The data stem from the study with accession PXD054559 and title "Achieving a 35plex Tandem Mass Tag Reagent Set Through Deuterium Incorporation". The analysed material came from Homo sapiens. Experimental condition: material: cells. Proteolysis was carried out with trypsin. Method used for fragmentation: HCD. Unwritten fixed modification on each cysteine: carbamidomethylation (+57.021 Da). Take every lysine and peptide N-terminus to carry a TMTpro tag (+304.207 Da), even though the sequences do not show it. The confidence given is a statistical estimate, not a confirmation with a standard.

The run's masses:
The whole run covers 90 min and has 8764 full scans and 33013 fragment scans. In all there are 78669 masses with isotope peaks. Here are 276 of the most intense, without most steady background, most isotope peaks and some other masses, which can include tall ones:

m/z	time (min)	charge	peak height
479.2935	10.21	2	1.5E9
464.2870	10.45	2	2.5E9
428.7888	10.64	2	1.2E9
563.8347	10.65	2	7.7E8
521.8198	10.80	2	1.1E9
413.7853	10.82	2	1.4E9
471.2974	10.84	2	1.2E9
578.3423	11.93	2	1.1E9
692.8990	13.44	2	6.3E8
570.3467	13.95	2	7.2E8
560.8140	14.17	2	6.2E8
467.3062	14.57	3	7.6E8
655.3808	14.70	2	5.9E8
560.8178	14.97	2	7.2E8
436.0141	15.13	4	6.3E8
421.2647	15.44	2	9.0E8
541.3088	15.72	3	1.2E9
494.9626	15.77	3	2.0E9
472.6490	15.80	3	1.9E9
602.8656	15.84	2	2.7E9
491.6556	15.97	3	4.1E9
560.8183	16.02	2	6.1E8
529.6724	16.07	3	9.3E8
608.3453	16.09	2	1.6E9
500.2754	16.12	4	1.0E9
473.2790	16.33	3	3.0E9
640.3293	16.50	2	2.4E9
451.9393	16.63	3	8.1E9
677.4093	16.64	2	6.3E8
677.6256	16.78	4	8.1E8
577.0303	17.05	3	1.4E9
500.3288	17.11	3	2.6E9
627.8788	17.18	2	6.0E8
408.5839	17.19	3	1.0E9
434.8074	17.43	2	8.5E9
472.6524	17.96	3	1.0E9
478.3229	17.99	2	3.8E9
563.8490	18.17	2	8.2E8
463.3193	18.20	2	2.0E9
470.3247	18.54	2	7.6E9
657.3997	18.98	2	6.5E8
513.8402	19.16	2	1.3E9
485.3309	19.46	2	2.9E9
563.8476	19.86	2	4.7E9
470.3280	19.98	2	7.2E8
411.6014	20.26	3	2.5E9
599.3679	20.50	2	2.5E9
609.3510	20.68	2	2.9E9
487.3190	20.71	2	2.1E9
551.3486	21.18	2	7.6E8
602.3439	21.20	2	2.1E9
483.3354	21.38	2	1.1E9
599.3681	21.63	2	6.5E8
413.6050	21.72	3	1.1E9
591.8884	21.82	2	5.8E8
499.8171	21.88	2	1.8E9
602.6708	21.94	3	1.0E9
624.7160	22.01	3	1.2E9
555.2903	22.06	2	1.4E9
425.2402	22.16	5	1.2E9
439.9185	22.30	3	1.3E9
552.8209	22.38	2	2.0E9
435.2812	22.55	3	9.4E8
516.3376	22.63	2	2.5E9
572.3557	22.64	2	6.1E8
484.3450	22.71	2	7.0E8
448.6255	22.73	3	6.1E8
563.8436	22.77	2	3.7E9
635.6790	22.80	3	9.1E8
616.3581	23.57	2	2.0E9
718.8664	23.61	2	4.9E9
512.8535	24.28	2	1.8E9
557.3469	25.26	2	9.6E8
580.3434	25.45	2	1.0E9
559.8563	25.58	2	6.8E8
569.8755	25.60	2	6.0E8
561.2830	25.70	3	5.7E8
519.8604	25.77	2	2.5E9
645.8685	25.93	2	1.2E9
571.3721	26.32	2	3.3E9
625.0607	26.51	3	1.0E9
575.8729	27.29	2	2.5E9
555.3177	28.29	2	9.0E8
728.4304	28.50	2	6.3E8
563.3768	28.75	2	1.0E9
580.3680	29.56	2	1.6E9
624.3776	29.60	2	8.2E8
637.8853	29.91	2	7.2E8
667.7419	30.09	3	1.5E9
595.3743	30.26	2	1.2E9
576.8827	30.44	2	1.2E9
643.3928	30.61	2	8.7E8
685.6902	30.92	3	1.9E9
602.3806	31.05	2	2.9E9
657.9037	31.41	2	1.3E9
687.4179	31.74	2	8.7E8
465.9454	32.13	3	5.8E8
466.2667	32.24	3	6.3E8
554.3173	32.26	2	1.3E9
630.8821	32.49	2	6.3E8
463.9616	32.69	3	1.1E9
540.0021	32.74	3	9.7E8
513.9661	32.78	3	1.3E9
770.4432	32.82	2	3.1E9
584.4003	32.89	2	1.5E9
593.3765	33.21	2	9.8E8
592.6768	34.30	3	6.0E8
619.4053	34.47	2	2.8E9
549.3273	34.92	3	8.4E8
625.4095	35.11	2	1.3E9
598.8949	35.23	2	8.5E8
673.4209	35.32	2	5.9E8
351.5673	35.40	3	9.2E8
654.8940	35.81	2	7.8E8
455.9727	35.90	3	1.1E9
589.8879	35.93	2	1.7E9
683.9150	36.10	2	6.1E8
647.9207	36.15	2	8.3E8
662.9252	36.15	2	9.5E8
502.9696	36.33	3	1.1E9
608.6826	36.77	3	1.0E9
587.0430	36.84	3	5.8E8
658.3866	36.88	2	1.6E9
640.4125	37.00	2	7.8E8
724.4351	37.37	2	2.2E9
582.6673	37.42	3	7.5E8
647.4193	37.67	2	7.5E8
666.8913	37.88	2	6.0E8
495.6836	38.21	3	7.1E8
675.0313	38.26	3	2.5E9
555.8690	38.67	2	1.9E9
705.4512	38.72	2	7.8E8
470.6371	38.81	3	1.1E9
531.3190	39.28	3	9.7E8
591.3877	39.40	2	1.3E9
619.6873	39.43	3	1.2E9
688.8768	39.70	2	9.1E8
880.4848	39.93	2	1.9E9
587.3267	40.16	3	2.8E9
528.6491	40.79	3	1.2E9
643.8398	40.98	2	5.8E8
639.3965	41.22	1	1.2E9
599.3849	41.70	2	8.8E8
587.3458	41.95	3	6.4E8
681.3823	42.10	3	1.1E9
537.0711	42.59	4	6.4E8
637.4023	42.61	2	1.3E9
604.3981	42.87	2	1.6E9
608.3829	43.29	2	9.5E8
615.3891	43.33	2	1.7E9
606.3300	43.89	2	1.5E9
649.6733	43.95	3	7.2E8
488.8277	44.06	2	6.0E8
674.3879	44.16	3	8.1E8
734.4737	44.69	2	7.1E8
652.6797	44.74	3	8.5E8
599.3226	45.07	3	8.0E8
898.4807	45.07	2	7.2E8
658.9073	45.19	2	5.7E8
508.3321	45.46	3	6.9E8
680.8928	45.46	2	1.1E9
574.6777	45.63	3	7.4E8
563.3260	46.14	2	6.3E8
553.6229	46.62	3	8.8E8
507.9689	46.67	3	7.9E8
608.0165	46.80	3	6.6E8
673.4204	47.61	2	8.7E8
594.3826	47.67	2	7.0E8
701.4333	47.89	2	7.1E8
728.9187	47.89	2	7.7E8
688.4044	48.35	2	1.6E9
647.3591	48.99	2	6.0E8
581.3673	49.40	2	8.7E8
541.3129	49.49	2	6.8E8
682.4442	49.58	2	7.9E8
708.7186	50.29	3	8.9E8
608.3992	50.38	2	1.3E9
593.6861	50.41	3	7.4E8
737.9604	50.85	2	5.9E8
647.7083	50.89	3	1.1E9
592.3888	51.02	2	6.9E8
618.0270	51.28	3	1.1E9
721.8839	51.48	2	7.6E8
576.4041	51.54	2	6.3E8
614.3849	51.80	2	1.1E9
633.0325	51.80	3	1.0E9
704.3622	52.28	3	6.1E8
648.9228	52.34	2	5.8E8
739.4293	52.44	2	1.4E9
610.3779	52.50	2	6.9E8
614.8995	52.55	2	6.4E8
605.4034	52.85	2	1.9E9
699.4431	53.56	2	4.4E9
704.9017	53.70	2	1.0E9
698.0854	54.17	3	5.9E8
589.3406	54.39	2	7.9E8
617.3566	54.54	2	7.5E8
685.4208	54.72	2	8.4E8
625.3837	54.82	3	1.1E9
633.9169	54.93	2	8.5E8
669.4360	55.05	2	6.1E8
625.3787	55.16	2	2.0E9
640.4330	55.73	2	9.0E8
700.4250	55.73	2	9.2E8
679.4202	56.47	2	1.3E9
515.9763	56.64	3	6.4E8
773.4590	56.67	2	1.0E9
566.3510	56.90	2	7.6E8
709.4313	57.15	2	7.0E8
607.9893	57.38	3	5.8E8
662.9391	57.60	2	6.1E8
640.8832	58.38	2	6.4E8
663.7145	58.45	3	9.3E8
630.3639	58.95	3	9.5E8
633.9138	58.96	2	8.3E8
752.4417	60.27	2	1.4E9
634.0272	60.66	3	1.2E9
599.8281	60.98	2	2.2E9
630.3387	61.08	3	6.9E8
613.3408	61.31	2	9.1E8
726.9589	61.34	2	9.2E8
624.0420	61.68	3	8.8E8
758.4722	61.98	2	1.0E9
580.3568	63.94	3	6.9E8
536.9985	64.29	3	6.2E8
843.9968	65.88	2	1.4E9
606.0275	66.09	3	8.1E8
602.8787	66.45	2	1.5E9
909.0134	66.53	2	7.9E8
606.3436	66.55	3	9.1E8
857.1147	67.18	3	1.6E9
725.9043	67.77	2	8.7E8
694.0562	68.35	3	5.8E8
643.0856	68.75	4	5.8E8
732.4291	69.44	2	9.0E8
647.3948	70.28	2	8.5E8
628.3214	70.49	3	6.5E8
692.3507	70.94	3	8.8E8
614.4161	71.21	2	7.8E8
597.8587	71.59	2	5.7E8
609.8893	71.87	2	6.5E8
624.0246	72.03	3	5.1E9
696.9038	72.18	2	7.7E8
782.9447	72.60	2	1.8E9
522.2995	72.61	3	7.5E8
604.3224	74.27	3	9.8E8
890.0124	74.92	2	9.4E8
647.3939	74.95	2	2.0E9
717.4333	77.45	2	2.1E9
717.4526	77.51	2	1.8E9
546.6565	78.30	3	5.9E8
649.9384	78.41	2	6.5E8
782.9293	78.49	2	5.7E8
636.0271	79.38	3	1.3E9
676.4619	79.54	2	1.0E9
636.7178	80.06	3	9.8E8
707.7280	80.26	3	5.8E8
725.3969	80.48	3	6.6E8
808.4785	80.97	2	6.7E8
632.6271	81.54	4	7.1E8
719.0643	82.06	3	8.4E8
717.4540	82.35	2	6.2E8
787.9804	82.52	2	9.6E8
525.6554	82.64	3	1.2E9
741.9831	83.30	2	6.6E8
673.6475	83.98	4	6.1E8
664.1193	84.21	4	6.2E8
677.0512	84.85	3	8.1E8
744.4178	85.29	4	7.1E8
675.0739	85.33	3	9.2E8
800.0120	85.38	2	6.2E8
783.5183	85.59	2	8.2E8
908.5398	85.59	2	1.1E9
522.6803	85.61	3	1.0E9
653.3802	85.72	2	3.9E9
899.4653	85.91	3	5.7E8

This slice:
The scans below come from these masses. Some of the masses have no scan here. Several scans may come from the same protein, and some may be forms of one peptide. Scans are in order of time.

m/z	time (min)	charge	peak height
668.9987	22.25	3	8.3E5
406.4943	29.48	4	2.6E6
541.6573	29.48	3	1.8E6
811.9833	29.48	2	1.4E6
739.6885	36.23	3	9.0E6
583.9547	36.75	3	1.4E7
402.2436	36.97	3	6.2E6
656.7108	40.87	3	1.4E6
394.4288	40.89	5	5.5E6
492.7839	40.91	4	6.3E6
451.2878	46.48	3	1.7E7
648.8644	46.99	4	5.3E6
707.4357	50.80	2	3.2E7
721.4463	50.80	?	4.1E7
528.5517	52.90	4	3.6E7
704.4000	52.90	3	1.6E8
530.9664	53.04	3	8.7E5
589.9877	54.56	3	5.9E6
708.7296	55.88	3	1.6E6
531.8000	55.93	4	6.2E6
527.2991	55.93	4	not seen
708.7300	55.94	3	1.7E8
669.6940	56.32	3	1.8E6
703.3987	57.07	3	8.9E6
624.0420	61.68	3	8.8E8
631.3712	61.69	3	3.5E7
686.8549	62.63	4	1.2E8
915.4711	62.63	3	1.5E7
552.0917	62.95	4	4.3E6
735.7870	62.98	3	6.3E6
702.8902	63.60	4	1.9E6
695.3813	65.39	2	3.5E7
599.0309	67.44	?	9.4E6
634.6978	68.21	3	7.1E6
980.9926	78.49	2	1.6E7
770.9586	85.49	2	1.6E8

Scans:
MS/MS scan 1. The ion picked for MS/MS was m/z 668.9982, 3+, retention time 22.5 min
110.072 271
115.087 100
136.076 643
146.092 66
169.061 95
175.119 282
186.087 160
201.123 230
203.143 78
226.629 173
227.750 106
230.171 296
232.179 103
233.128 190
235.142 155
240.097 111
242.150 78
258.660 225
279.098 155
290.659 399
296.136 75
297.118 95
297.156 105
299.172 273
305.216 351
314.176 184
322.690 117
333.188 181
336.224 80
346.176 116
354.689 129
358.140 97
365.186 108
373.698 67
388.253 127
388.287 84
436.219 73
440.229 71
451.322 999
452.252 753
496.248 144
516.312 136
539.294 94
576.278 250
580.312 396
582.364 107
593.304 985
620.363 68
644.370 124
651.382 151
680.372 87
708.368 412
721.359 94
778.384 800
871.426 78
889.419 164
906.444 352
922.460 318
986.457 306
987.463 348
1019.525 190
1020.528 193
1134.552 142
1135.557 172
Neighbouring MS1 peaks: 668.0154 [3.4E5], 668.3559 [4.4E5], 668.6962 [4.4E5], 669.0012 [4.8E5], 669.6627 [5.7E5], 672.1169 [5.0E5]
Ions assigned: 175.119 -> y1, 333.188 -> y3, 496.248 -> y4, 593.304 -> y5, 297.156 -> y5++, 721.359 -> y6, 778.384 -> y7, 906.444 -> y8, 1019.525 -> y9, 1134.552 -> y10, 452.252 -> b1, 580.312 -> b2, 708.368 -> b3, 871.426 -> b4, 986.457 -> b5, 576.278 -> y5-NH3, 889.419 -> y8-NH3, 516.312 -> b2-CH4SO, 644.370 -> b3-CH4SO, 922.460 -> b5-CH4SO, 680.372 -> a3, 186.087 -> int QG, 242.150 -> int LQ, 279.098 -> int YD, 299.172 -> int LQG, 136.076 -> immonium Y, 305.216 -> cleaved tag, 987.463 -> b5 M+1, 1020.528 -> y9 M+1, 1135.557 -> y10 M+1
Ranking:
#1 M[+15.9949]QQYDLQGQPYGTR (99%)
Source protein: BOS complex subunit NCLN (NCLN, Q969V3)

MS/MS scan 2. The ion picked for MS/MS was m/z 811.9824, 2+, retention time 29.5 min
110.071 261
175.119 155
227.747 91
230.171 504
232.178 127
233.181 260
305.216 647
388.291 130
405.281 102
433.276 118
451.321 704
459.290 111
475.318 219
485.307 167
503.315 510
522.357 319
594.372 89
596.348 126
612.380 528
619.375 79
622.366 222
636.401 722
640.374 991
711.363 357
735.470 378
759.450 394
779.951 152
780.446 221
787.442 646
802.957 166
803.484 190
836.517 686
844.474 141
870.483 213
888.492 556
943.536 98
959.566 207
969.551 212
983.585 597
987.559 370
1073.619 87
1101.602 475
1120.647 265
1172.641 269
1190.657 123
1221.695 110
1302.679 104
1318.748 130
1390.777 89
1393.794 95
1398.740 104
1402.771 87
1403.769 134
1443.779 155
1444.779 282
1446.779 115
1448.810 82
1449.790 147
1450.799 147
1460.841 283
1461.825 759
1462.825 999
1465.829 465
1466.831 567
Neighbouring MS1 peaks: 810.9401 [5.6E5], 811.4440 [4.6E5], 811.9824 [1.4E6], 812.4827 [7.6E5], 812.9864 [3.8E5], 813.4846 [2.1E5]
Ions assigned: 451.321 -> y1, 522.357 -> y2, 636.401 -> y3, 735.470 -> y4, 836.517 -> y5, 983.585 -> y6, 1120.647 -> y7, 1221.695 -> y8, 503.315 -> b2, 640.374 -> b3, 787.442 -> b4, 888.492 -> b5, 987.559 -> b6, 1101.602 -> b7, 1172.641 -> b8, 619.375 -> y3-NH3, 485.307 -> b2-H2O, 622.366 -> b3-H2O, 870.483 -> b5-H2O, 969.551 -> b6-H2O, 475.318 -> a2, 612.380 -> a3, 759.450 -> a4, 959.566 -> a6, 110.071 -> immonium H, 305.216 -> cleaved tag
Ranking:
#1 PTHFTVNAK (99%)
Source protein: Filamin-A (FLNA, P21333)

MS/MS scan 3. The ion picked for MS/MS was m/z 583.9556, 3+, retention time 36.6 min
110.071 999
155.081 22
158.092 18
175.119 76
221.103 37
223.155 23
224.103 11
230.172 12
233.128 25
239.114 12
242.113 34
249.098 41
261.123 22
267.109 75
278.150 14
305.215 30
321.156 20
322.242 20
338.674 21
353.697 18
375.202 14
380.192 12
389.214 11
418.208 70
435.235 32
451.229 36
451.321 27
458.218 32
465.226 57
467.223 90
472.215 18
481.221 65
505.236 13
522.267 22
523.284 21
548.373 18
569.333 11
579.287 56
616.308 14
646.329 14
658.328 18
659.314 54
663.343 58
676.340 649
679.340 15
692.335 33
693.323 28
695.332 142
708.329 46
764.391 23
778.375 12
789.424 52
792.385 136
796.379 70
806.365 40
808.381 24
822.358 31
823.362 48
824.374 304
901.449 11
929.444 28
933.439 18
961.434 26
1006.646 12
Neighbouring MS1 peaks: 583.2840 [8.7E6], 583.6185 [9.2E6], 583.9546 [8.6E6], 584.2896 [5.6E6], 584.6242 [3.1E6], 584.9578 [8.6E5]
Ions assigned: 175.119 -> y1, 435.235 -> y3, 522.267 -> y4, 579.287 -> y5, 676.340 -> y6, 338.674 -> y6++, 789.424 -> y7, 523.284 -> b1, 695.332 -> b3, 824.374 -> b4, 961.434 -> b5, 481.221 -> b5++, 158.092 -> y1-NH3, 321.156 -> y2-NH3, 418.208 -> y3-NH3, 505.236 -> y4-NH3, 659.314 -> y6-NH3, 806.365 -> b4-H2O, 472.215 -> b5-H2O++, 796.379 -> a4, 933.439 -> a5, 155.081 -> int PG, 224.103 -> int PGS-H2O, 233.128 -> int PY-CO, 239.114 -> int EH-CO, 242.113 -> int PGS, 249.098 -> int EH-H2O, 261.123 -> int PY, 267.109 -> int EH, 380.192 -> int EHI, 110.071 -> immonium H, 305.215 -> cleaved tag
Ranking:
#1 W[+31.9898]GDEHIPGSPYR (90%)
Source protein: Filamin-A (FLNA, P21333)

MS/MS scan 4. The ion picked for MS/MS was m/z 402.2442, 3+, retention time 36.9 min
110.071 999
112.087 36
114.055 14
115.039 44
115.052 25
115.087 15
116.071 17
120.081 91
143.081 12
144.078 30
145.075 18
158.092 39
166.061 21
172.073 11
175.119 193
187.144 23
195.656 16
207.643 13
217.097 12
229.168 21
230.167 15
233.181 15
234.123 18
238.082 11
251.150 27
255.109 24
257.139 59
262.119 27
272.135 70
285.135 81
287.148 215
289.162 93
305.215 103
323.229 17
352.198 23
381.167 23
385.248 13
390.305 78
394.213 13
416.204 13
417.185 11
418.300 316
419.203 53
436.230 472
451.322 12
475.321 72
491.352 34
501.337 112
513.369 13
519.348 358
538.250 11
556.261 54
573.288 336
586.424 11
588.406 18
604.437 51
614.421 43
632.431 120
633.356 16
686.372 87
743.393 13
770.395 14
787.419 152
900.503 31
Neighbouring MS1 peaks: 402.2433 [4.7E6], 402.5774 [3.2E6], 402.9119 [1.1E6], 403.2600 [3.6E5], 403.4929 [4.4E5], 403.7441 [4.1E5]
Ions assigned: 175.119 -> y1, 289.162 -> y2, 436.230 -> y3, 573.288 -> y4, 287.148 -> y4++, 686.372 -> y5, 787.419 -> y6, 394.213 -> y6++, 418.300 -> b1, 519.348 -> b2, 632.431 -> b3, 385.248 -> b4++, 158.092 -> y1-NH3, 272.135 -> y2-NH3, 419.203 -> y3-NH3, 556.261 -> y4-NH3, 770.395 -> y6-NH3, 501.337 -> b2-H2O, 614.421 -> b3-H2O, 390.305 -> a1, 491.352 -> a2, 604.437 -> a3, 234.123 -> int FN-CO, 251.150 -> int LH, 257.139 -> int HF-CO, 262.119 -> int FN, 285.135 -> int HF, 352.198 -> int TLH, 110.071 -> immonium H, 112.087 -> immonium R-NH3, 120.081 -> immonium F, 305.215 -> cleaved tag
Ranking:
#1 LTLHFNR (99%)
Source protein: Protein jagged-2 (JAG2, Q9Y219)

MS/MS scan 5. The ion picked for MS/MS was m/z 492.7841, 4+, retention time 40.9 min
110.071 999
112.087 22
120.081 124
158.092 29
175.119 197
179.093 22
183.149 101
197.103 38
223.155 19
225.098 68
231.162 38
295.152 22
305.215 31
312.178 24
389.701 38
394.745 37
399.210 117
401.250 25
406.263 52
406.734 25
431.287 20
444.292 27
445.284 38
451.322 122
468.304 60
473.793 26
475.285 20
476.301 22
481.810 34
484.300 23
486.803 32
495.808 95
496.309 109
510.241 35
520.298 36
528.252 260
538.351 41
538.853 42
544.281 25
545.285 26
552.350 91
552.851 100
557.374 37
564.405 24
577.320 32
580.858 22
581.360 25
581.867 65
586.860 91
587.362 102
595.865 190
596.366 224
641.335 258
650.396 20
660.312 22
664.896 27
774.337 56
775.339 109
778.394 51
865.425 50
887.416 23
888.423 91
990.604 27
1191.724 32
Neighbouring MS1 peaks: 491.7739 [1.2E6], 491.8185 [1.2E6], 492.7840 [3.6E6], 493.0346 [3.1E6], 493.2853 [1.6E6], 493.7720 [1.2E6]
Ions assigned: 175.119 -> y1, 312.178 -> y2, 399.210 -> y3, 528.252 -> y4, 641.335 -> y5, 778.394 -> y6, 389.701 -> y6++, 865.425 -> y7, 231.162 -> b1++, 445.284 -> b5++, 990.604 -> b6, 495.808 -> b6++, 552.350 -> b7++, 595.865 -> b8++, 158.092 -> y1-NH3, 295.152 -> y2-NH3, 510.241 -> y4-H2O, 557.374 -> b2-NH3, 486.803 -> b6-H2O++, 586.860 -> b8-H2O++, 197.103 -> int SH-CO, 225.098 -> int SH, 110.071 -> immonium H, 112.087 -> immonium R-NH3, 120.081 -> immonium F, 305.215 -> cleaved tag, 496.309 -> b6++ M+1, 552.851 -> b7++ M+1, 587.362 -> b8-H2O++ M+1, 596.366 -> b8++ M+1
Ranking:
#1 RLPAFTLSHLESHR (99%)
Source protein: BOS complex subunit NCLN (NCLN, Q969V3)

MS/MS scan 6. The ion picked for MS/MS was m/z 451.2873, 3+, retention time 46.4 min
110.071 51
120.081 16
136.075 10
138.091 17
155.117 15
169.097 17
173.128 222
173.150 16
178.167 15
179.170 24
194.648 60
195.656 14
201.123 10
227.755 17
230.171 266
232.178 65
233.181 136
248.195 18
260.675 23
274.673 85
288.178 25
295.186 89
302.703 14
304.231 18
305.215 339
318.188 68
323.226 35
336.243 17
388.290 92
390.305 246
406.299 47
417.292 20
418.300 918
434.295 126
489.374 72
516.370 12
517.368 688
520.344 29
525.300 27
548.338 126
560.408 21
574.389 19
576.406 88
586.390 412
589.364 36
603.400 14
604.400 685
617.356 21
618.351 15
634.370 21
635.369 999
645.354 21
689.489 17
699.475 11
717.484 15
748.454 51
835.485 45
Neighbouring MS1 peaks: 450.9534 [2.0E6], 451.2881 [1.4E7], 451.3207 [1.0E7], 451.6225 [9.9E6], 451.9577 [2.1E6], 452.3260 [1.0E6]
Ions assigned: 520.344 -> y2, 260.675 -> y2++, 635.369 -> y3, 318.188 -> y3++, 748.454 -> y4, 835.485 -> y5, 418.300 -> b1, 517.368 -> b2, 604.400 -> b3, 717.484 -> b4, 434.295 -> y1-NH3, 617.356 -> y3-H2O, 586.390 -> b3-H2O, 699.475 -> b4-H2O, 390.305 -> a1, 489.374 -> a2, 576.406 -> a3, 689.489 -> a4, 173.128 -> int SI-CO, 201.123 -> int SI, 305.215 -> cleaved tag
Ranking:
#1 LVSIDS[-18.0106]K (75%)
#2 LVSID[-18.0106]SK (10%)
The doubt is over which residue is modified.
Source protein: Filamin-A (FLNA, P21333) (or a close relative)

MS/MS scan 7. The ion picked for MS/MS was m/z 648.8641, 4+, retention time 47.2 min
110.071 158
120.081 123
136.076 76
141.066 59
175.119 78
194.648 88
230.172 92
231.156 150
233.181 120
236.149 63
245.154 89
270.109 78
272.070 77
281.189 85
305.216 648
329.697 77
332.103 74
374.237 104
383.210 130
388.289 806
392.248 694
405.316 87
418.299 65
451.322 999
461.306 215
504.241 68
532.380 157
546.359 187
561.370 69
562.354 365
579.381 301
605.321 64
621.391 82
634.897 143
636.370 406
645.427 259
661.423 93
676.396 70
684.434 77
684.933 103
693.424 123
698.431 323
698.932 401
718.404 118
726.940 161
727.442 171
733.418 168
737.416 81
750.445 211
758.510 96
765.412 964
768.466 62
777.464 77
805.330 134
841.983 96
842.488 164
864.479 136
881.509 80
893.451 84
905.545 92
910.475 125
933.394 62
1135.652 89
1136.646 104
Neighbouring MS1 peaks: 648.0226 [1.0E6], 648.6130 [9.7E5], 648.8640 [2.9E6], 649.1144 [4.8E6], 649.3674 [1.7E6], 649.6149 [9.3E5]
Ions assigned: 451.322 -> y1, 579.381 -> y2, 693.424 -> y3, 750.445 -> y4, 910.475 -> y5, 392.248 -> b1, 636.370 -> b3, 765.412 -> b4, 864.479 -> b5, 698.431 -> b7++, 726.940 -> b8++, 777.464 -> b9++, 841.983 -> b10++, 561.370 -> y2-H2O, 562.354 -> y2-NH3, 676.396 -> y3-NH3, 733.418 -> y4-NH3, 893.451 -> y5-NH3, 768.466 -> b9-H2O++, 461.306 -> a2, 737.416 -> a4, 332.103 -> int CGN, 532.380 -> int VK, 661.423 -> int EVK, 905.545 -> int PFEVK, 120.081 -> immonium F, 305.216 -> cleaved tag, 698.932 -> b7++ M+1, 727.442 -> b8++ M+1, 842.488 -> b10++ M+1
Ranking:
#1 SPFEVKVGTECGNQK (99%)
Source protein: Filamin-A (FLNA, P21333)

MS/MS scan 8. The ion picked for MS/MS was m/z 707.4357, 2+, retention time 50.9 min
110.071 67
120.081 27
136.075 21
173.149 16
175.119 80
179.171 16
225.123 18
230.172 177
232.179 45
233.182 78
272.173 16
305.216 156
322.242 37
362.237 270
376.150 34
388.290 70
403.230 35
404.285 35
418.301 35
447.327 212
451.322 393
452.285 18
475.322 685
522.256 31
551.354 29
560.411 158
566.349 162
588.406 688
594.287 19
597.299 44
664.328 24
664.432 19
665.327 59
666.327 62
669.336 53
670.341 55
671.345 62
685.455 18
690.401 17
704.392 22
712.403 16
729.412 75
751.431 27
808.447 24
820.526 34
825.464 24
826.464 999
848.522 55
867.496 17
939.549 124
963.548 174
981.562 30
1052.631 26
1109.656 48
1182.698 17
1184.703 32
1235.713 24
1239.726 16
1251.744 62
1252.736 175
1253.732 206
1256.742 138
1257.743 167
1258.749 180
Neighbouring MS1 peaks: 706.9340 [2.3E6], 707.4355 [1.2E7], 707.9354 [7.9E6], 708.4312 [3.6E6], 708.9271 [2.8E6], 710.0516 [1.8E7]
Ions assigned: 451.322 -> y1, 566.349 -> y2, 729.412 -> y3, 826.464 -> y4, 939.549 -> y5, 1052.631 -> y6, 362.237 -> b1, 475.322 -> b2, 588.406 -> b3, 685.455 -> b4, 848.522 -> b5, 963.548 -> b6, 808.447 -> y4-H2O, 447.327 -> a2, 560.411 -> a3, 820.526 -> a5, 376.150 -> int PYD, 136.075 -> immonium Y, 305.216 -> cleaved tag
Ranking:
#1 GLLPYDK (99%)
Source protein: Mediator of RNA polymerase II transcription subunit 23 (MED23, Q9ULK4)

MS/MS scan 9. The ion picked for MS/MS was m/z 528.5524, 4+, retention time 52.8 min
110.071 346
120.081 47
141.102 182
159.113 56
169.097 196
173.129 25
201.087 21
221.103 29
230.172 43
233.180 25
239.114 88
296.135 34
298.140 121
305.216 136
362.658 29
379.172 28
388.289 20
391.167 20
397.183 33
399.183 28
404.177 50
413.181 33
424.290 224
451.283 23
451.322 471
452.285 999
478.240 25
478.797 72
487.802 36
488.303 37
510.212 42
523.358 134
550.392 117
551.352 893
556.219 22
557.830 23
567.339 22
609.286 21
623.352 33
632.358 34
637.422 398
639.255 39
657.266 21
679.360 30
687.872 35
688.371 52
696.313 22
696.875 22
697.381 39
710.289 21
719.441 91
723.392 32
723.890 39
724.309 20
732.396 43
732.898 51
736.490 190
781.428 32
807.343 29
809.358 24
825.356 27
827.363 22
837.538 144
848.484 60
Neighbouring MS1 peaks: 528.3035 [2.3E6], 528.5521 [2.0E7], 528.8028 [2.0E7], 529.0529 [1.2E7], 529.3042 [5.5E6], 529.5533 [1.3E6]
Ions assigned: 451.322 -> y1, 550.392 -> y2, 637.422 -> y3, 736.490 -> y4, 837.538 -> y5, 487.802 -> y6++, 632.358 -> y9++, 696.875 -> y10++, 732.396 -> y11++, 452.285 -> b1, 551.352 -> b2, 719.441 -> b4, 848.484 -> b5, 478.797 -> y6-H2O++, 557.830 -> y8-H2O++, 623.352 -> y9-H2O++, 687.872 -> y10-H2O++, 688.371 -> y10-NH3++, 723.392 -> y11-H2O++, 723.890 -> y11-NH3++, 424.290 -> a1, 523.358 -> a2, 141.102 -> int PA-CO, 169.097 -> int PA, 201.087 -> int AE, 221.103 -> int TH-H2O, 239.114 -> int TH, 296.135 -> int GTH, 298.140 -> int PAE, 397.183 -> int GTHT, 110.071 -> immonium H, 120.081 -> immonium F, 305.216 -> cleaved tag, 488.303 -> y6++ M+1, 732.898 -> y11++ M+1
Ranking:
#1 FVPAEMGTHTVSVK (99%)
Source protein: Filamin-A (FLNA, P21333)

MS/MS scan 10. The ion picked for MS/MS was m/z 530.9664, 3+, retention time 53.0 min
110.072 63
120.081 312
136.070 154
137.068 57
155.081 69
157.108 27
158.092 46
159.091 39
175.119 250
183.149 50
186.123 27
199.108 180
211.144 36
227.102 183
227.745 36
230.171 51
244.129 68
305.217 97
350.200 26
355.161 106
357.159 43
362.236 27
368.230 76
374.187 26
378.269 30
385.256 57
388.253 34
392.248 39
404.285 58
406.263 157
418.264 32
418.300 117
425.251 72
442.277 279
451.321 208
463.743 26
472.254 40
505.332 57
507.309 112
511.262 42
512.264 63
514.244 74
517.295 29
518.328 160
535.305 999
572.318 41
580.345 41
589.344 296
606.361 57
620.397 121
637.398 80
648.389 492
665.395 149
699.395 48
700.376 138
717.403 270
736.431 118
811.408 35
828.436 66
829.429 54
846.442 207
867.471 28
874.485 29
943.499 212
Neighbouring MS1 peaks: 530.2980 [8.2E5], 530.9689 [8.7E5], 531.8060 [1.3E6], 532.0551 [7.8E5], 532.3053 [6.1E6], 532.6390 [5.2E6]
Ions assigned: 175.119 -> y1, 385.256 -> y3, 442.277 -> y4, 589.344 -> y5, 717.403 -> y6, 846.442 -> y7, 943.499 -> y8, 472.254 -> y8++, 406.263 -> b1, 535.305 -> b2, 648.389 -> b3, 874.485 -> b5, 157.108 -> y1-H2O, 158.092 -> y1-NH3, 368.230 -> y3-NH3, 425.251 -> y4-NH3, 572.318 -> y5-NH3, 700.376 -> y6-NH3, 828.436 -> y7-H2O, 463.743 -> y8-NH3++, 517.295 -> b2-H2O, 378.269 -> a1, 507.309 -> a2, 620.397 -> a3, 155.081 -> int GP, 183.149 -> int IP-CO, 199.108 -> int PE-CO, 211.144 -> int IP, 227.102 -> int PE, 355.161 -> int PEQ, 120.081 -> immonium F, 305.217 -> cleaved tag
Ranking:
#1 TEIPEQFGPIR (99%)
Source protein: Echinoderm microtubule-associated protein-like 1 (EML1, O00423)

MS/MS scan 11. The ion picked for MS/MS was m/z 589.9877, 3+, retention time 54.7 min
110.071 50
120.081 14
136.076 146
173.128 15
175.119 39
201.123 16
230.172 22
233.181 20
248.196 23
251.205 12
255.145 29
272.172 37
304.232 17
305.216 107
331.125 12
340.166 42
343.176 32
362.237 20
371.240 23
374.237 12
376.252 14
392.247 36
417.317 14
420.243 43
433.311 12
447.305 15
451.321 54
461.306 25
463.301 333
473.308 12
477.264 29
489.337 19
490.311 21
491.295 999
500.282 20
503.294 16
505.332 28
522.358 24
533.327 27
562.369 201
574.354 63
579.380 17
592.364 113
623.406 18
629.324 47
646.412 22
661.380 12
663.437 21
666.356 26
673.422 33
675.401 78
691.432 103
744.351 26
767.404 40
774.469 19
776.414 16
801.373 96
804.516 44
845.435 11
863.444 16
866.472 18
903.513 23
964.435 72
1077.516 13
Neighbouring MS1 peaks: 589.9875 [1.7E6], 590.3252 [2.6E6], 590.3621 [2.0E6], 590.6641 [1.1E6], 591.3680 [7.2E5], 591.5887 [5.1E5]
Ions assigned: 175.119 -> y1, 272.172 -> y2, 371.240 -> y3, 500.282 -> y4, 629.324 -> y5, 744.351 -> y6, 801.373 -> y7, 964.435 -> y8, 1077.516 -> y9, 392.247 -> b1, 505.332 -> b2, 592.364 -> b3, 691.432 -> b4, 804.516 -> b5, 255.145 -> y2-NH3, 574.354 -> b3-H2O, 673.422 -> b4-H2O, 663.437 -> a4, 136.076 -> immonium Y, 305.216 -> cleaved tag
Ranking:
#1 SISVLYGDEEVPR (99%)
Source protein: Filamin-A (FLNA, P21333)

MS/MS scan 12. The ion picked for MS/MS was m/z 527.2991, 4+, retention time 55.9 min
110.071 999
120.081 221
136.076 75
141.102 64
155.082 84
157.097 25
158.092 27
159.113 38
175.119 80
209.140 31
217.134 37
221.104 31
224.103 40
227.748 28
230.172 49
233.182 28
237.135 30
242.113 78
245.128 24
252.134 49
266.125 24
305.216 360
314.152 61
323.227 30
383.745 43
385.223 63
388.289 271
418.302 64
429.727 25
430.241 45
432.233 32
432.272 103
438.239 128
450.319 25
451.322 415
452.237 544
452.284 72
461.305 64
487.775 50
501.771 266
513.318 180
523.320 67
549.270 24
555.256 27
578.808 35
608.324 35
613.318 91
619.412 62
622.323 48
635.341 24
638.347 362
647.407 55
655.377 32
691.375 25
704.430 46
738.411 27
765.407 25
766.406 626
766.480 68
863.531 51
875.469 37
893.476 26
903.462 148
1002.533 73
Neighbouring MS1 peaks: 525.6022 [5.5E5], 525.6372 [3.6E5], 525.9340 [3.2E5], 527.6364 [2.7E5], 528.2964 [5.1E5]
Ions assigned: 451.322 -> y1, 619.412 -> y3, 766.480 -> y4, 383.745 -> y4++, 863.531 -> y5, 432.272 -> y5++, 452.284 -> b1, 523.320 -> b2, 638.347 -> b3, 766.406 -> b4, 903.462 -> b5, 452.237 -> b5++, 1002.533 -> b6, 501.771 -> b6++, 578.808 -> b8++, 622.323 -> b9++, 613.318 -> b9-H2O++, 738.411 -> a4, 875.469 -> a5, 155.082 -> int PG, 209.140 -> int HV-CO, 217.134 -> int PF-CO, 224.103 -> int PGS-H2O, 237.135 -> int HV, 242.113 -> int PGS, 245.128 -> int PF, 266.125 -> int QH, 314.152 -> int PFS[-18.0106], 555.256 -> int PGSPFS[-18.0106], 110.071 -> immonium H, 120.081 -> immonium F, 305.216 -> cleaved tag
Ranking:
#1 FADQHVPGSPFS[-18.0106]VK (85%)
Source protein: Filamin-A (FLNA, P21333)

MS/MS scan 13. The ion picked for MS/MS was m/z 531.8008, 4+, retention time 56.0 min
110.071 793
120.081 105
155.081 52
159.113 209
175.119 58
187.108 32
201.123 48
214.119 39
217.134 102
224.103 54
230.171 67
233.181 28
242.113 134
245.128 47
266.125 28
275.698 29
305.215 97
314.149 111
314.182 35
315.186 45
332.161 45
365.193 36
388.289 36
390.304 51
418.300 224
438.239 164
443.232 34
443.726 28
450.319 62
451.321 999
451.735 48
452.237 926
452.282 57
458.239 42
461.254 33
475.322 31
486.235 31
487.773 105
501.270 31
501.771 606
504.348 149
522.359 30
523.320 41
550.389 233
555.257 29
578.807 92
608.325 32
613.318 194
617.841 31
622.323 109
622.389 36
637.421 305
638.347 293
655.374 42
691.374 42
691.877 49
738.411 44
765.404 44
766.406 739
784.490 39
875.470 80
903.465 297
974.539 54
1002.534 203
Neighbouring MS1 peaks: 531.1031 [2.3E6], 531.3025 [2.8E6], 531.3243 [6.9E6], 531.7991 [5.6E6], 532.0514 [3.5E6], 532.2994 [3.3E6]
Relative to scan 12, this peptide measures about 18.01 Da heavier. The peaks in common include that scan's b4, b5, b5++, b6, b6++, b8++, b9++ and y1. Moved by the same mass: scan 12's y3 to 637.421, y4 to 784.490.
Ions assigned: 451.321 -> y1, 550.389 -> y2, 275.698 -> y2++, 637.421 -> y3, 784.490 -> y4, 452.282 -> b1, 523.320 -> b2, 638.347 -> b3, 766.406 -> b4, 903.465 -> b5, 452.237 -> b5++, 1002.534 -> b6, 501.771 -> b6++, 578.807 -> b8++, 622.323 -> b9++, 443.232 -> b5-H2O++, 443.726 -> b5-NH3++, 613.318 -> b9-H2O++, 738.411 -> a4, 875.470 -> a5, 974.539 -> a6, 155.081 -> int PG, 159.113 -> int SV-CO, 187.108 -> int SV, 217.134 -> int PF-CO, 224.103 -> int PGS-H2O, 242.113 -> int PGS, 245.128 -> int PF, 266.125 -> int QH, 314.149 -> int SPF-H2O, 332.161 -> int SPF, 365.193 -> int QHV, 486.235 -> int PGSPF, 110.071 -> immonium H, 120.081 -> immonium F, 305.215 -> cleaved tag
Ranking:
#1 FADQHVPGSPFSVK (99%)
Source protein: Filamin-A (FLNA, P21333)

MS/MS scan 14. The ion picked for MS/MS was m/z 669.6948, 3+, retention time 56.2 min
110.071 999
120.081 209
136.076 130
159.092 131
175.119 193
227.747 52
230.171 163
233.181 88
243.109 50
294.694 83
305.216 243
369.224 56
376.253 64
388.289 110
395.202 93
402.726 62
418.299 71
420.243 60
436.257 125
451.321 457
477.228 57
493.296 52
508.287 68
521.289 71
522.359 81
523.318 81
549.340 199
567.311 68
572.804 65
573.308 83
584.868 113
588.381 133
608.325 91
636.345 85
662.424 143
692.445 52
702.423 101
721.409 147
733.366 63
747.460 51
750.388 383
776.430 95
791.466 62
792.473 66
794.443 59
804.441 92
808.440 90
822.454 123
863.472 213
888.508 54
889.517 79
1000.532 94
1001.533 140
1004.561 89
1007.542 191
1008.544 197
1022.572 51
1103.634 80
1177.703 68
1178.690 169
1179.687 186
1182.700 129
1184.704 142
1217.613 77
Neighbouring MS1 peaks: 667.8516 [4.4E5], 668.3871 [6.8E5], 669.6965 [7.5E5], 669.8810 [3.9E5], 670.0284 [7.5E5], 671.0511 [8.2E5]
Ions assigned: 175.119 -> y1, 395.202 -> y3, 508.287 -> y4, 636.345 -> y5, 750.388 -> y6, 863.472 -> y7, 1000.532 -> y8, 436.257 -> b1, 549.340 -> b2, 662.424 -> b3, 791.466 -> b4, 1007.542 -> b6, 572.804 -> b7++, 733.366 -> y6-NH3, 110.071 -> immonium H, 136.076 -> immonium Y, 305.216 -> cleaved tag, 573.308 -> b7++ M+1, 1008.544 -> b6 M+1
Ranking:
#1 MLLETDHINQIGYR (99%)
Source protein: Mediator of RNA polymerase II transcription subunit 23 (MED23, Q9ULK4)

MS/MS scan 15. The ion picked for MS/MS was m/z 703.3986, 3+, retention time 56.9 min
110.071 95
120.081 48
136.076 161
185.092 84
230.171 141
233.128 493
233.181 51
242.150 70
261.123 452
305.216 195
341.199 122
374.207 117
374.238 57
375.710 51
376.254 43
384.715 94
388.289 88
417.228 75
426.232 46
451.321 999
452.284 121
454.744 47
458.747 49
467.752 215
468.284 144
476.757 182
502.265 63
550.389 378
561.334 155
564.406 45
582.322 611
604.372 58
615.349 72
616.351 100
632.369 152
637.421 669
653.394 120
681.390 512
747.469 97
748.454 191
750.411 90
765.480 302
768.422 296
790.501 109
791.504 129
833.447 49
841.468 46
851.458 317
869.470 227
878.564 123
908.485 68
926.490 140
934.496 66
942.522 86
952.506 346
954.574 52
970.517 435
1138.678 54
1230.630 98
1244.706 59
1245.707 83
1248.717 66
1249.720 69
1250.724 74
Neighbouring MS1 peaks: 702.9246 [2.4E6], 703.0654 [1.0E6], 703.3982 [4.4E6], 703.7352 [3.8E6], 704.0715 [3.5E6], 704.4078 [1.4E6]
Ions assigned: 451.321 -> y1, 550.389 -> y2, 637.421 -> y3, 765.480 -> y4, 878.564 -> y5, 1138.678 -> y7, 582.322 -> b2, 681.390 -> b3, 768.422 -> b4, 869.470 -> b5, 970.517 -> b6, 1230.630 -> b8, 747.469 -> y4-H2O, 748.454 -> y4-NH3, 374.238 -> y4-H2O++, 561.334 -> y7-NH3++, 750.411 -> b4-H2O, 851.458 -> b5-H2O, 952.506 -> b6-H2O, 653.394 -> a3, 942.522 -> a6, 233.128 -> int PY-CO, 242.150 -> int LQ, 261.123 -> int PY, 374.207 -> int PYL, 502.265 -> int PYLQ, 136.076 -> immonium Y, 305.216 -> cleaved tag
Ranking:
#1 YNVSTTPYLQSVK (99%)
Source protein: Cytoskeleton-associated protein 2 (CKAP2, Q8WWK9)

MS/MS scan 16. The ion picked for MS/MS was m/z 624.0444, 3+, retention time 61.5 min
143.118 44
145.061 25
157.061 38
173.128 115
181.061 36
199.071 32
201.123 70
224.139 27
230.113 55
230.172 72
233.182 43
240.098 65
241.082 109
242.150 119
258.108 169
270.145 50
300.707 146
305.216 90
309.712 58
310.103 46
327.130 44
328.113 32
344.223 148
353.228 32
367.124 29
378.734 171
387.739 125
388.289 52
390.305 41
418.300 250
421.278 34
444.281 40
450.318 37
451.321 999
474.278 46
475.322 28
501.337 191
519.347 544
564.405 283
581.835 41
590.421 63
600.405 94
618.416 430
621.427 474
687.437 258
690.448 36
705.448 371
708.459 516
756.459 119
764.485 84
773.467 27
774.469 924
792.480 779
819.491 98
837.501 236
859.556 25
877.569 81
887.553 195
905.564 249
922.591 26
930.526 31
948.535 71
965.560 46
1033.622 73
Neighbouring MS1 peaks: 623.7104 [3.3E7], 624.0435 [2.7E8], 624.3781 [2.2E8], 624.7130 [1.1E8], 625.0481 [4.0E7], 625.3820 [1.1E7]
Ions assigned: 451.321 -> y1, 564.405 -> y2, 621.427 -> y3, 708.459 -> y4, 837.501 -> y5, 965.560 -> y6, 418.300 -> b1, 519.347 -> b2, 618.416 -> b3, 705.448 -> b4, 792.480 -> b5, 905.564 -> b6, 1033.622 -> b7, 690.448 -> y4-H2O, 819.491 -> y5-H2O, 948.535 -> y6-NH3, 474.278 -> y6-H2O++, 501.337 -> b2-H2O, 600.405 -> b3-H2O, 687.437 -> b4-H2O, 774.469 -> b5-H2O, 887.553 -> b6-H2O, 390.305 -> a1, 590.421 -> a3, 764.485 -> a5, 877.569 -> a6, 145.061 -> int SG, 173.128 -> int TV-CO, 201.123 -> int TV, 230.113 -> int QE-CO, 240.098 -> int QE-H2O, 242.150 -> int LQ, 258.108 -> int QE, 305.216 -> cleaved tag
Ranking:
#1 LTVSSLQESGLK (99%)
Source protein: Filamin-A (FLNA, P21333)

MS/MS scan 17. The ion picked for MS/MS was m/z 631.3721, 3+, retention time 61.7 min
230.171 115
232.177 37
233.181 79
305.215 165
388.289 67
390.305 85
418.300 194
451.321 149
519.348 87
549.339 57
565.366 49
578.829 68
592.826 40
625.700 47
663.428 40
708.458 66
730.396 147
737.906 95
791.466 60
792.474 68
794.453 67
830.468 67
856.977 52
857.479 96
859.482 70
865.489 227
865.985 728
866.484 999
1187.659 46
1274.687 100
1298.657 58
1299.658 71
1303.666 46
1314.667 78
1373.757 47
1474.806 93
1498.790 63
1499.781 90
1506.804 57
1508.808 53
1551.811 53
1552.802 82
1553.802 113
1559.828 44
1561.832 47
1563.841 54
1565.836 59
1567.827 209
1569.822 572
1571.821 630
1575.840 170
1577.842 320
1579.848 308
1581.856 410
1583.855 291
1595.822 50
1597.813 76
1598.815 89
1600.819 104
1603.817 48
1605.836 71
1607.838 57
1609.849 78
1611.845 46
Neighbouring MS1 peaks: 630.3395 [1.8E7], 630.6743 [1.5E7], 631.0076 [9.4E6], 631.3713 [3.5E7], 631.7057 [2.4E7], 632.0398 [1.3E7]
Ions assigned: 451.321 -> y1, 708.458 -> y4, 859.482 -> y5, 1187.659 -> y8, 1274.687 -> y9, 1373.757 -> y10, 1474.806 -> y11, 737.906 -> y11++, 418.300 -> b1, 519.348 -> b2, 792.474 -> b5, 390.305 -> a1, 625.700 -> prec-NH3+++, 305.215 -> cleaved tag
Ranking:
#1 LTVSSLQESGLK and a sodium ion in place of a proton (+21.982 Da), position not fixed by the fragments (40%)
Source protein: Filamin-A (FLNA, P21333), if the peptide is right

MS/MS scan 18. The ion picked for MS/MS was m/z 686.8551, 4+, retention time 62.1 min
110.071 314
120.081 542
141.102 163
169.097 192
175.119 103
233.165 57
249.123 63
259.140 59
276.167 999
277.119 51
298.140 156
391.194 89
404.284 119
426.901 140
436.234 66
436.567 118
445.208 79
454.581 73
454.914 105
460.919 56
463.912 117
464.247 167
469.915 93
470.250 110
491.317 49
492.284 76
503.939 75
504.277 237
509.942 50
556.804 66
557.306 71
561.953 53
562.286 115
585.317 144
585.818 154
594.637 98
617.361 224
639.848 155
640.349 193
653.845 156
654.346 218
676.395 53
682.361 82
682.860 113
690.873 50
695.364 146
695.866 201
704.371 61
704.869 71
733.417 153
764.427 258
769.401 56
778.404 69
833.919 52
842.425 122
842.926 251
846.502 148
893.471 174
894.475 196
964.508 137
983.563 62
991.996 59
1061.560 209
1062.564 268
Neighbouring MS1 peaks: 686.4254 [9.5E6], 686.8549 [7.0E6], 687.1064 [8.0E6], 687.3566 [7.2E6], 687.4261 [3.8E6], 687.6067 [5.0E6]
Ions assigned: 175.119 -> y1, 276.167 -> y2, 391.194 -> y3, 504.277 -> y4, 617.361 -> y5, 764.427 -> y6, 893.471 -> y7, 964.508 -> y8, 1061.560 -> y9, 404.284 -> b1, 491.317 -> b2, 676.395 -> b4, 733.417 -> b5, 846.502 -> b6, 983.563 -> b7, 492.284 -> b7++, 556.804 -> b8++, 585.317 -> b9++, 653.845 -> b10++, 436.234 -> b10+++, 704.371 -> b11++, 469.915 -> b11+++, 842.425 -> b13++, 561.953 -> b13+++, 259.140 -> y2-NH3, 695.364 -> b11-H2O++, 833.919 -> b13-NH3++, 141.102 -> int PA-CO, 169.097 -> int PA, 249.123 -> int TF, 277.119 -> int FE, 298.140 -> int EPA, 445.208 -> int FEPA, 110.071 -> immonium H, 120.081 -> immonium F, 470.250 -> b11+++ M+1, 557.306 -> b8++ M+1, 585.818 -> b9++ M+1, 654.346 -> b10++ M+1, 695.866 -> b11-H2O++ M+1, 704.869 -> b11++ M+1, 894.475 -> y7 M+1, 1062.564 -> y9 M+1
Ranking:
#1 VSGQGLHEGHTFEPAEFIIDTR (99%)
Source protein: Filamin-A (FLNA, P21333)

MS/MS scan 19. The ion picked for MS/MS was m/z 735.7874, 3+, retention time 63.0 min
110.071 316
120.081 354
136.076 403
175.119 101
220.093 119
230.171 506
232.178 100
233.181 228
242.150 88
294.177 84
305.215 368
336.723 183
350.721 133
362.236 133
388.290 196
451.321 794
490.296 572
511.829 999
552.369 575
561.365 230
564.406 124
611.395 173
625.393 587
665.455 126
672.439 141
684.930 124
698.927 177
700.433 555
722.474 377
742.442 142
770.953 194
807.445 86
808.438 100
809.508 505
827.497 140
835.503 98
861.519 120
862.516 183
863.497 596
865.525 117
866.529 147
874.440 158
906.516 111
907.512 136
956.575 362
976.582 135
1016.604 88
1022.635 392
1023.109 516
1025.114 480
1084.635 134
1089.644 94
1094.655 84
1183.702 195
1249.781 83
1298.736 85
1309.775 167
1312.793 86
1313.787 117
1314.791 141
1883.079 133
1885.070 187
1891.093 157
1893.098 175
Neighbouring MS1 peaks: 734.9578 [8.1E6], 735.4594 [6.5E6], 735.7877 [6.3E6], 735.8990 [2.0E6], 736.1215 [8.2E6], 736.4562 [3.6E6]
Ions assigned: 451.321 -> y1, 552.369 -> y2, 665.455 -> y3, 722.474 -> y4, 809.508 -> y5, 956.575 -> y6, 1084.635 -> y7, 1183.702 -> y8, 1298.736 -> y9, 362.236 -> b1, 511.829 -> b4++, 561.365 -> b5++, 1249.781 -> b6, 625.393 -> b6++, 698.927 -> b7++, 742.442 -> b8++, 770.953 -> b9++, 827.497 -> b10++, 120.081 -> immonium F, 305.215 -> cleaved tag
Ranking:
#1 GKLDVQFSGLTK (99%)
Source protein: Filamin-A (FLNA, P21333)

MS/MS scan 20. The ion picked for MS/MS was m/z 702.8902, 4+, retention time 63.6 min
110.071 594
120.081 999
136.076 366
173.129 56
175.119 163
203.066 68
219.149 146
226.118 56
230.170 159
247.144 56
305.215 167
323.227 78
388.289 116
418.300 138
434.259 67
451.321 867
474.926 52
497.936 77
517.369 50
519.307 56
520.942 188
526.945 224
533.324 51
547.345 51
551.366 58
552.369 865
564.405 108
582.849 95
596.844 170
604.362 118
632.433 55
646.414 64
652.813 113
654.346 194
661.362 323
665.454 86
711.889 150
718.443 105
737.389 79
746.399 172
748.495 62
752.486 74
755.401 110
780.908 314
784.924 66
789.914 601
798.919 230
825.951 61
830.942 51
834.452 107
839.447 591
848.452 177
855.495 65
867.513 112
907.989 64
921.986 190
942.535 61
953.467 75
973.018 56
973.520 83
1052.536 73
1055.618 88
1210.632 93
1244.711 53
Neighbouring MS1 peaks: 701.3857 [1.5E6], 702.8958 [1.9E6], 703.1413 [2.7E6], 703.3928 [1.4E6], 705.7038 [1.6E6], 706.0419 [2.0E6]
Ions assigned: 451.321 -> y1, 552.369 -> y2, 665.454 -> y3, 752.486 -> y4, 867.513 -> y5, 434.259 -> y5++, 418.300 -> b1, 517.369 -> b2, 718.443 -> b4, 855.495 -> b5, 942.535 -> b6, 1055.618 -> b7, 596.844 -> b8++, 661.362 -> b9++, 711.889 -> b10++, 474.926 -> b10+++, 755.401 -> b11++, 798.919 -> b12++, 848.452 -> b13++, 921.986 -> b14++, 519.307 -> b7-H2O++, 746.399 -> b11-H2O++, 789.914 -> b12-H2O++, 839.447 -> b13-H2O++, 203.066 -> int DS, 219.149 -> int VF-CO, 247.144 -> int VF, 110.071 -> immonium H, 120.081 -> immonium F, 305.215 -> cleaved tag
Ranking:
#1 LVSNHSLHETSSVFVDSLTK (99%)
Source protein: Filamin-A (FLNA, P21333)

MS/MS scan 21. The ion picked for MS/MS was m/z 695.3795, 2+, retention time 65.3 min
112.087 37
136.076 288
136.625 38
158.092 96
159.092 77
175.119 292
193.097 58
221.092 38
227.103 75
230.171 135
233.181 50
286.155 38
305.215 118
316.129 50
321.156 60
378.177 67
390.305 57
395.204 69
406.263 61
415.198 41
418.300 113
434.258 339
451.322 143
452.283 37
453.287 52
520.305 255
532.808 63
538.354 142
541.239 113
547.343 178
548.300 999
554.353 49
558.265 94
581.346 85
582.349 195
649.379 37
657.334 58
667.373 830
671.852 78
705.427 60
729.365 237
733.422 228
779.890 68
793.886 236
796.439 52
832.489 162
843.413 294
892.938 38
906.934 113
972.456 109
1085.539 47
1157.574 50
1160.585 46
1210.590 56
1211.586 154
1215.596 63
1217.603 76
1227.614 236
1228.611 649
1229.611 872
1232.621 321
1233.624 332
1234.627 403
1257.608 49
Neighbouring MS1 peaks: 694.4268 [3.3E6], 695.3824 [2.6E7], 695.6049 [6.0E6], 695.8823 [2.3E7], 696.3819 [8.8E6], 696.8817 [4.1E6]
Ions assigned: 175.119 -> y1, 395.204 -> y3, 558.265 -> y4, 657.334 -> y5, 843.413 -> y6, 972.456 -> y7, 418.300 -> b1, 547.343 -> b2, 733.422 -> b3, 832.489 -> b4, 158.092 -> y1-NH3, 321.156 -> y2-NH3, 378.177 -> y3-NH3, 541.239 -> y4-NH3, 390.305 -> a1, 705.427 -> a3, 415.198 -> int EWV, 112.087 -> immonium R-NH3, 136.076 -> immonium Y, 159.092 -> immonium W, 305.215 -> cleaved tag
Ranking:
#1 LEWVYGYR (99%)
Source protein: Echinoderm microtubule-associated protein-like 1 (EML1, O00423) (or a close relative)

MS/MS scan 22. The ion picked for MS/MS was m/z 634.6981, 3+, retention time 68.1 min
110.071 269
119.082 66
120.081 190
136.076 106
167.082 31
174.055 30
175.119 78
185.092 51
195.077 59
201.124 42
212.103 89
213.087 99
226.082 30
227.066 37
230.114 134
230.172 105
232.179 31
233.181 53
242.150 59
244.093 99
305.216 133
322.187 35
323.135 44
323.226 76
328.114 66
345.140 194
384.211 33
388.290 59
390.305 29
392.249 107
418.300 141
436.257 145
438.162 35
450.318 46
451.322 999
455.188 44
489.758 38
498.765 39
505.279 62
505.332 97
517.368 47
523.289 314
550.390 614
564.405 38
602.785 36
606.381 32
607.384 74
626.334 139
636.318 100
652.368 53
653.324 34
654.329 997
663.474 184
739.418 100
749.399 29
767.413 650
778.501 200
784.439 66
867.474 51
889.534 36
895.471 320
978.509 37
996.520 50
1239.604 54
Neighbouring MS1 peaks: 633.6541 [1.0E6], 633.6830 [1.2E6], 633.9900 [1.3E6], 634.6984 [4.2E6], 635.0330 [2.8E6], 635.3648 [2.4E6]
Ions assigned: 451.322 -> y1, 550.390 -> y2, 663.474 -> y3, 778.501 -> y4, 436.257 -> b1, 523.289 -> b2, 654.329 -> b3, 767.413 -> b4, 895.471 -> b5, 996.520 -> b6, 1239.604 -> b8, 889.534 -> y5-NH3, 505.279 -> b2-H2O, 636.318 -> b3-H2O, 749.399 -> b4-H2O, 978.509 -> b6-H2O, 626.334 -> a3, 739.418 -> a4, 867.474 -> a5, 212.103 -> int QT-H2O, 230.114 -> int QT, 242.150 -> int LQ, 244.093 -> int QD, 345.140 -> int TQD, 305.216 -> cleaved tag
Ranking:
#1 MSMLQTQDLVK (99%)
Source protein: Delta(3,5)-Delta(2,4)-dienoyl-CoA isomerase, mitochondrial (ECH1, Q13011)

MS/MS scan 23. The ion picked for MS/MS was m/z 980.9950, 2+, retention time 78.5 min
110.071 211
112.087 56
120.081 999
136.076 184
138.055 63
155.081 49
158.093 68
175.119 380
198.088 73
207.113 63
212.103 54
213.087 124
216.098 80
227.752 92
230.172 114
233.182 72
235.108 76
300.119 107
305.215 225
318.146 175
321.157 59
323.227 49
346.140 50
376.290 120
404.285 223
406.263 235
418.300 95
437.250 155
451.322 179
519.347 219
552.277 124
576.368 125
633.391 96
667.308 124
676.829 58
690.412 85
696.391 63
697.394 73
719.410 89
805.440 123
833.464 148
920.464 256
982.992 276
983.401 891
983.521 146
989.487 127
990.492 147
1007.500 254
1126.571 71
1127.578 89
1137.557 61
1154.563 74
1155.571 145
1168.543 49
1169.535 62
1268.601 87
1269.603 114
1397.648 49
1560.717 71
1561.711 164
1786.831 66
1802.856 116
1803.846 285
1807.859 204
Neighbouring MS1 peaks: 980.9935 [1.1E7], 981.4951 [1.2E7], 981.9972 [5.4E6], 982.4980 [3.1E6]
Ions assigned: none made
Ranking: no reliable match

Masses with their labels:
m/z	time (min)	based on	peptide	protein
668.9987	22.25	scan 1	M[+15.9949]QQYDLQGQPYGTR	NCLN
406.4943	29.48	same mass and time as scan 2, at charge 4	PTHFTVNAK	FLNA
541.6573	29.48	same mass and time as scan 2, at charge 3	PTHFTVNAK	FLNA
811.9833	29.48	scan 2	PTHFTVNAK	FLNA
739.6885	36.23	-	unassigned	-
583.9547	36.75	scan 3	W[+31.9898]GDEHIPGSPYR	FLNA
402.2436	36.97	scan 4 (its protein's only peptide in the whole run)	LTLHFNR	JAG2 (rests on one peptide)
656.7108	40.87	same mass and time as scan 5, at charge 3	RLPAFTLSHLESHR	NCLN
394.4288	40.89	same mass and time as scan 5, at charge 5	RLPAFTLSHLESHR	NCLN
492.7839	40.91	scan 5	RLPAFTLSHLESHR	NCLN
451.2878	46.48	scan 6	LVSIDS[-18.0106]K (site uncertain)	FLNA (or a close relative)
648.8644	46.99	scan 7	SPFEVKVGTECGNQK	FLNA
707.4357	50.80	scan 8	GLLPYDK	MED23
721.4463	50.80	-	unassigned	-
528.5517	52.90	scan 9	FVPAEMGTHTVSVK	FLNA
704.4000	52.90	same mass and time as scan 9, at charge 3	FVPAEMGTHTVSVK	FLNA
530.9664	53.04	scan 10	TEIPEQFGPIR	EML1
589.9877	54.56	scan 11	SISVLYGDEEVPR	FLNA
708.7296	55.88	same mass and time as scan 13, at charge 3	FADQHVPGSPFSVK	FLNA
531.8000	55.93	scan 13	FADQHVPGSPFSVK	FLNA
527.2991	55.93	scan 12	FADQHVPGSPFS[-18.0106]VK	FLNA
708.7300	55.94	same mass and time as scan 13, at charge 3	FADQHVPGSPFSVK	FLNA
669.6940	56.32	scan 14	MLLETDHINQIGYR	MED23
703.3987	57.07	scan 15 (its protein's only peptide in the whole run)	YNVSTTPYLQSVK	CKAP2 (rests on one peptide)
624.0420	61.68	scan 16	LTVSSLQESGLK	FLNA
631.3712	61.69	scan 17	LTVSSLQESGLK and a sodium ion in place of a proton (+21.982 Da), position not fixed by the fragments (only a guess)	FLNA, if the peptide is right
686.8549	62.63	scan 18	VSGQGLHEGHTFEPAEFIIDTR	FLNA
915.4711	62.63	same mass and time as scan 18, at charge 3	VSGQGLHEGHTFEPAEFIIDTR	FLNA
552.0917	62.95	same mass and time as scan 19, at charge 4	GKLDVQFSGLTK	FLNA
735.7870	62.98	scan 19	GKLDVQFSGLTK	FLNA
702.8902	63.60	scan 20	LVSNHSLHETSSVFVDSLTK	FLNA
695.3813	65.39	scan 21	LEWVYGYR	EML1 (or a close relative)
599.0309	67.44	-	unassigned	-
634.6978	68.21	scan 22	MSMLQTQDLVK	ECH1
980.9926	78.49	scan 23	unassigned	-
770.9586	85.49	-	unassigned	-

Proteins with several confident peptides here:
- Scans 1 and 5: 2 peptides of BOS complex subunit NCLN (NCLN, Q969V3). These scans cover residues 51-64 and 379-392 of its 563 residues.
- Scans 2, 3, 6, 7, 9, 11, 12, 13, 16, 18, 19 and 20: 11 peptides of Filamin-A (FLNA, P21333). These scans cover residues 121-127, 564-578, 892-900, 905-916, 1520-1532, 2052-2073, 2120-2133, 2202-2215, 2335-2346, 2521-2540 and 2632-2643 of its 2647 residues. 1 of the peptides could also come from a close relative. Scan 17 may belong here too.
- Scans 8 and 14: 2 peptides of Mediator of RNA polymerase II transcription subunit 23 (MED23, Q9ULK4). These scans cover residues 254-260 and 796-809 of its 1368 residues.
- Scans 10 and 21: 2 peptides of Echinoderm microtubule-associated protein-like 1 (EML1, O00423). These scans cover residues 223-230 and 497-507 of its 815 residues. 1 of the peptides could also come from a close relative.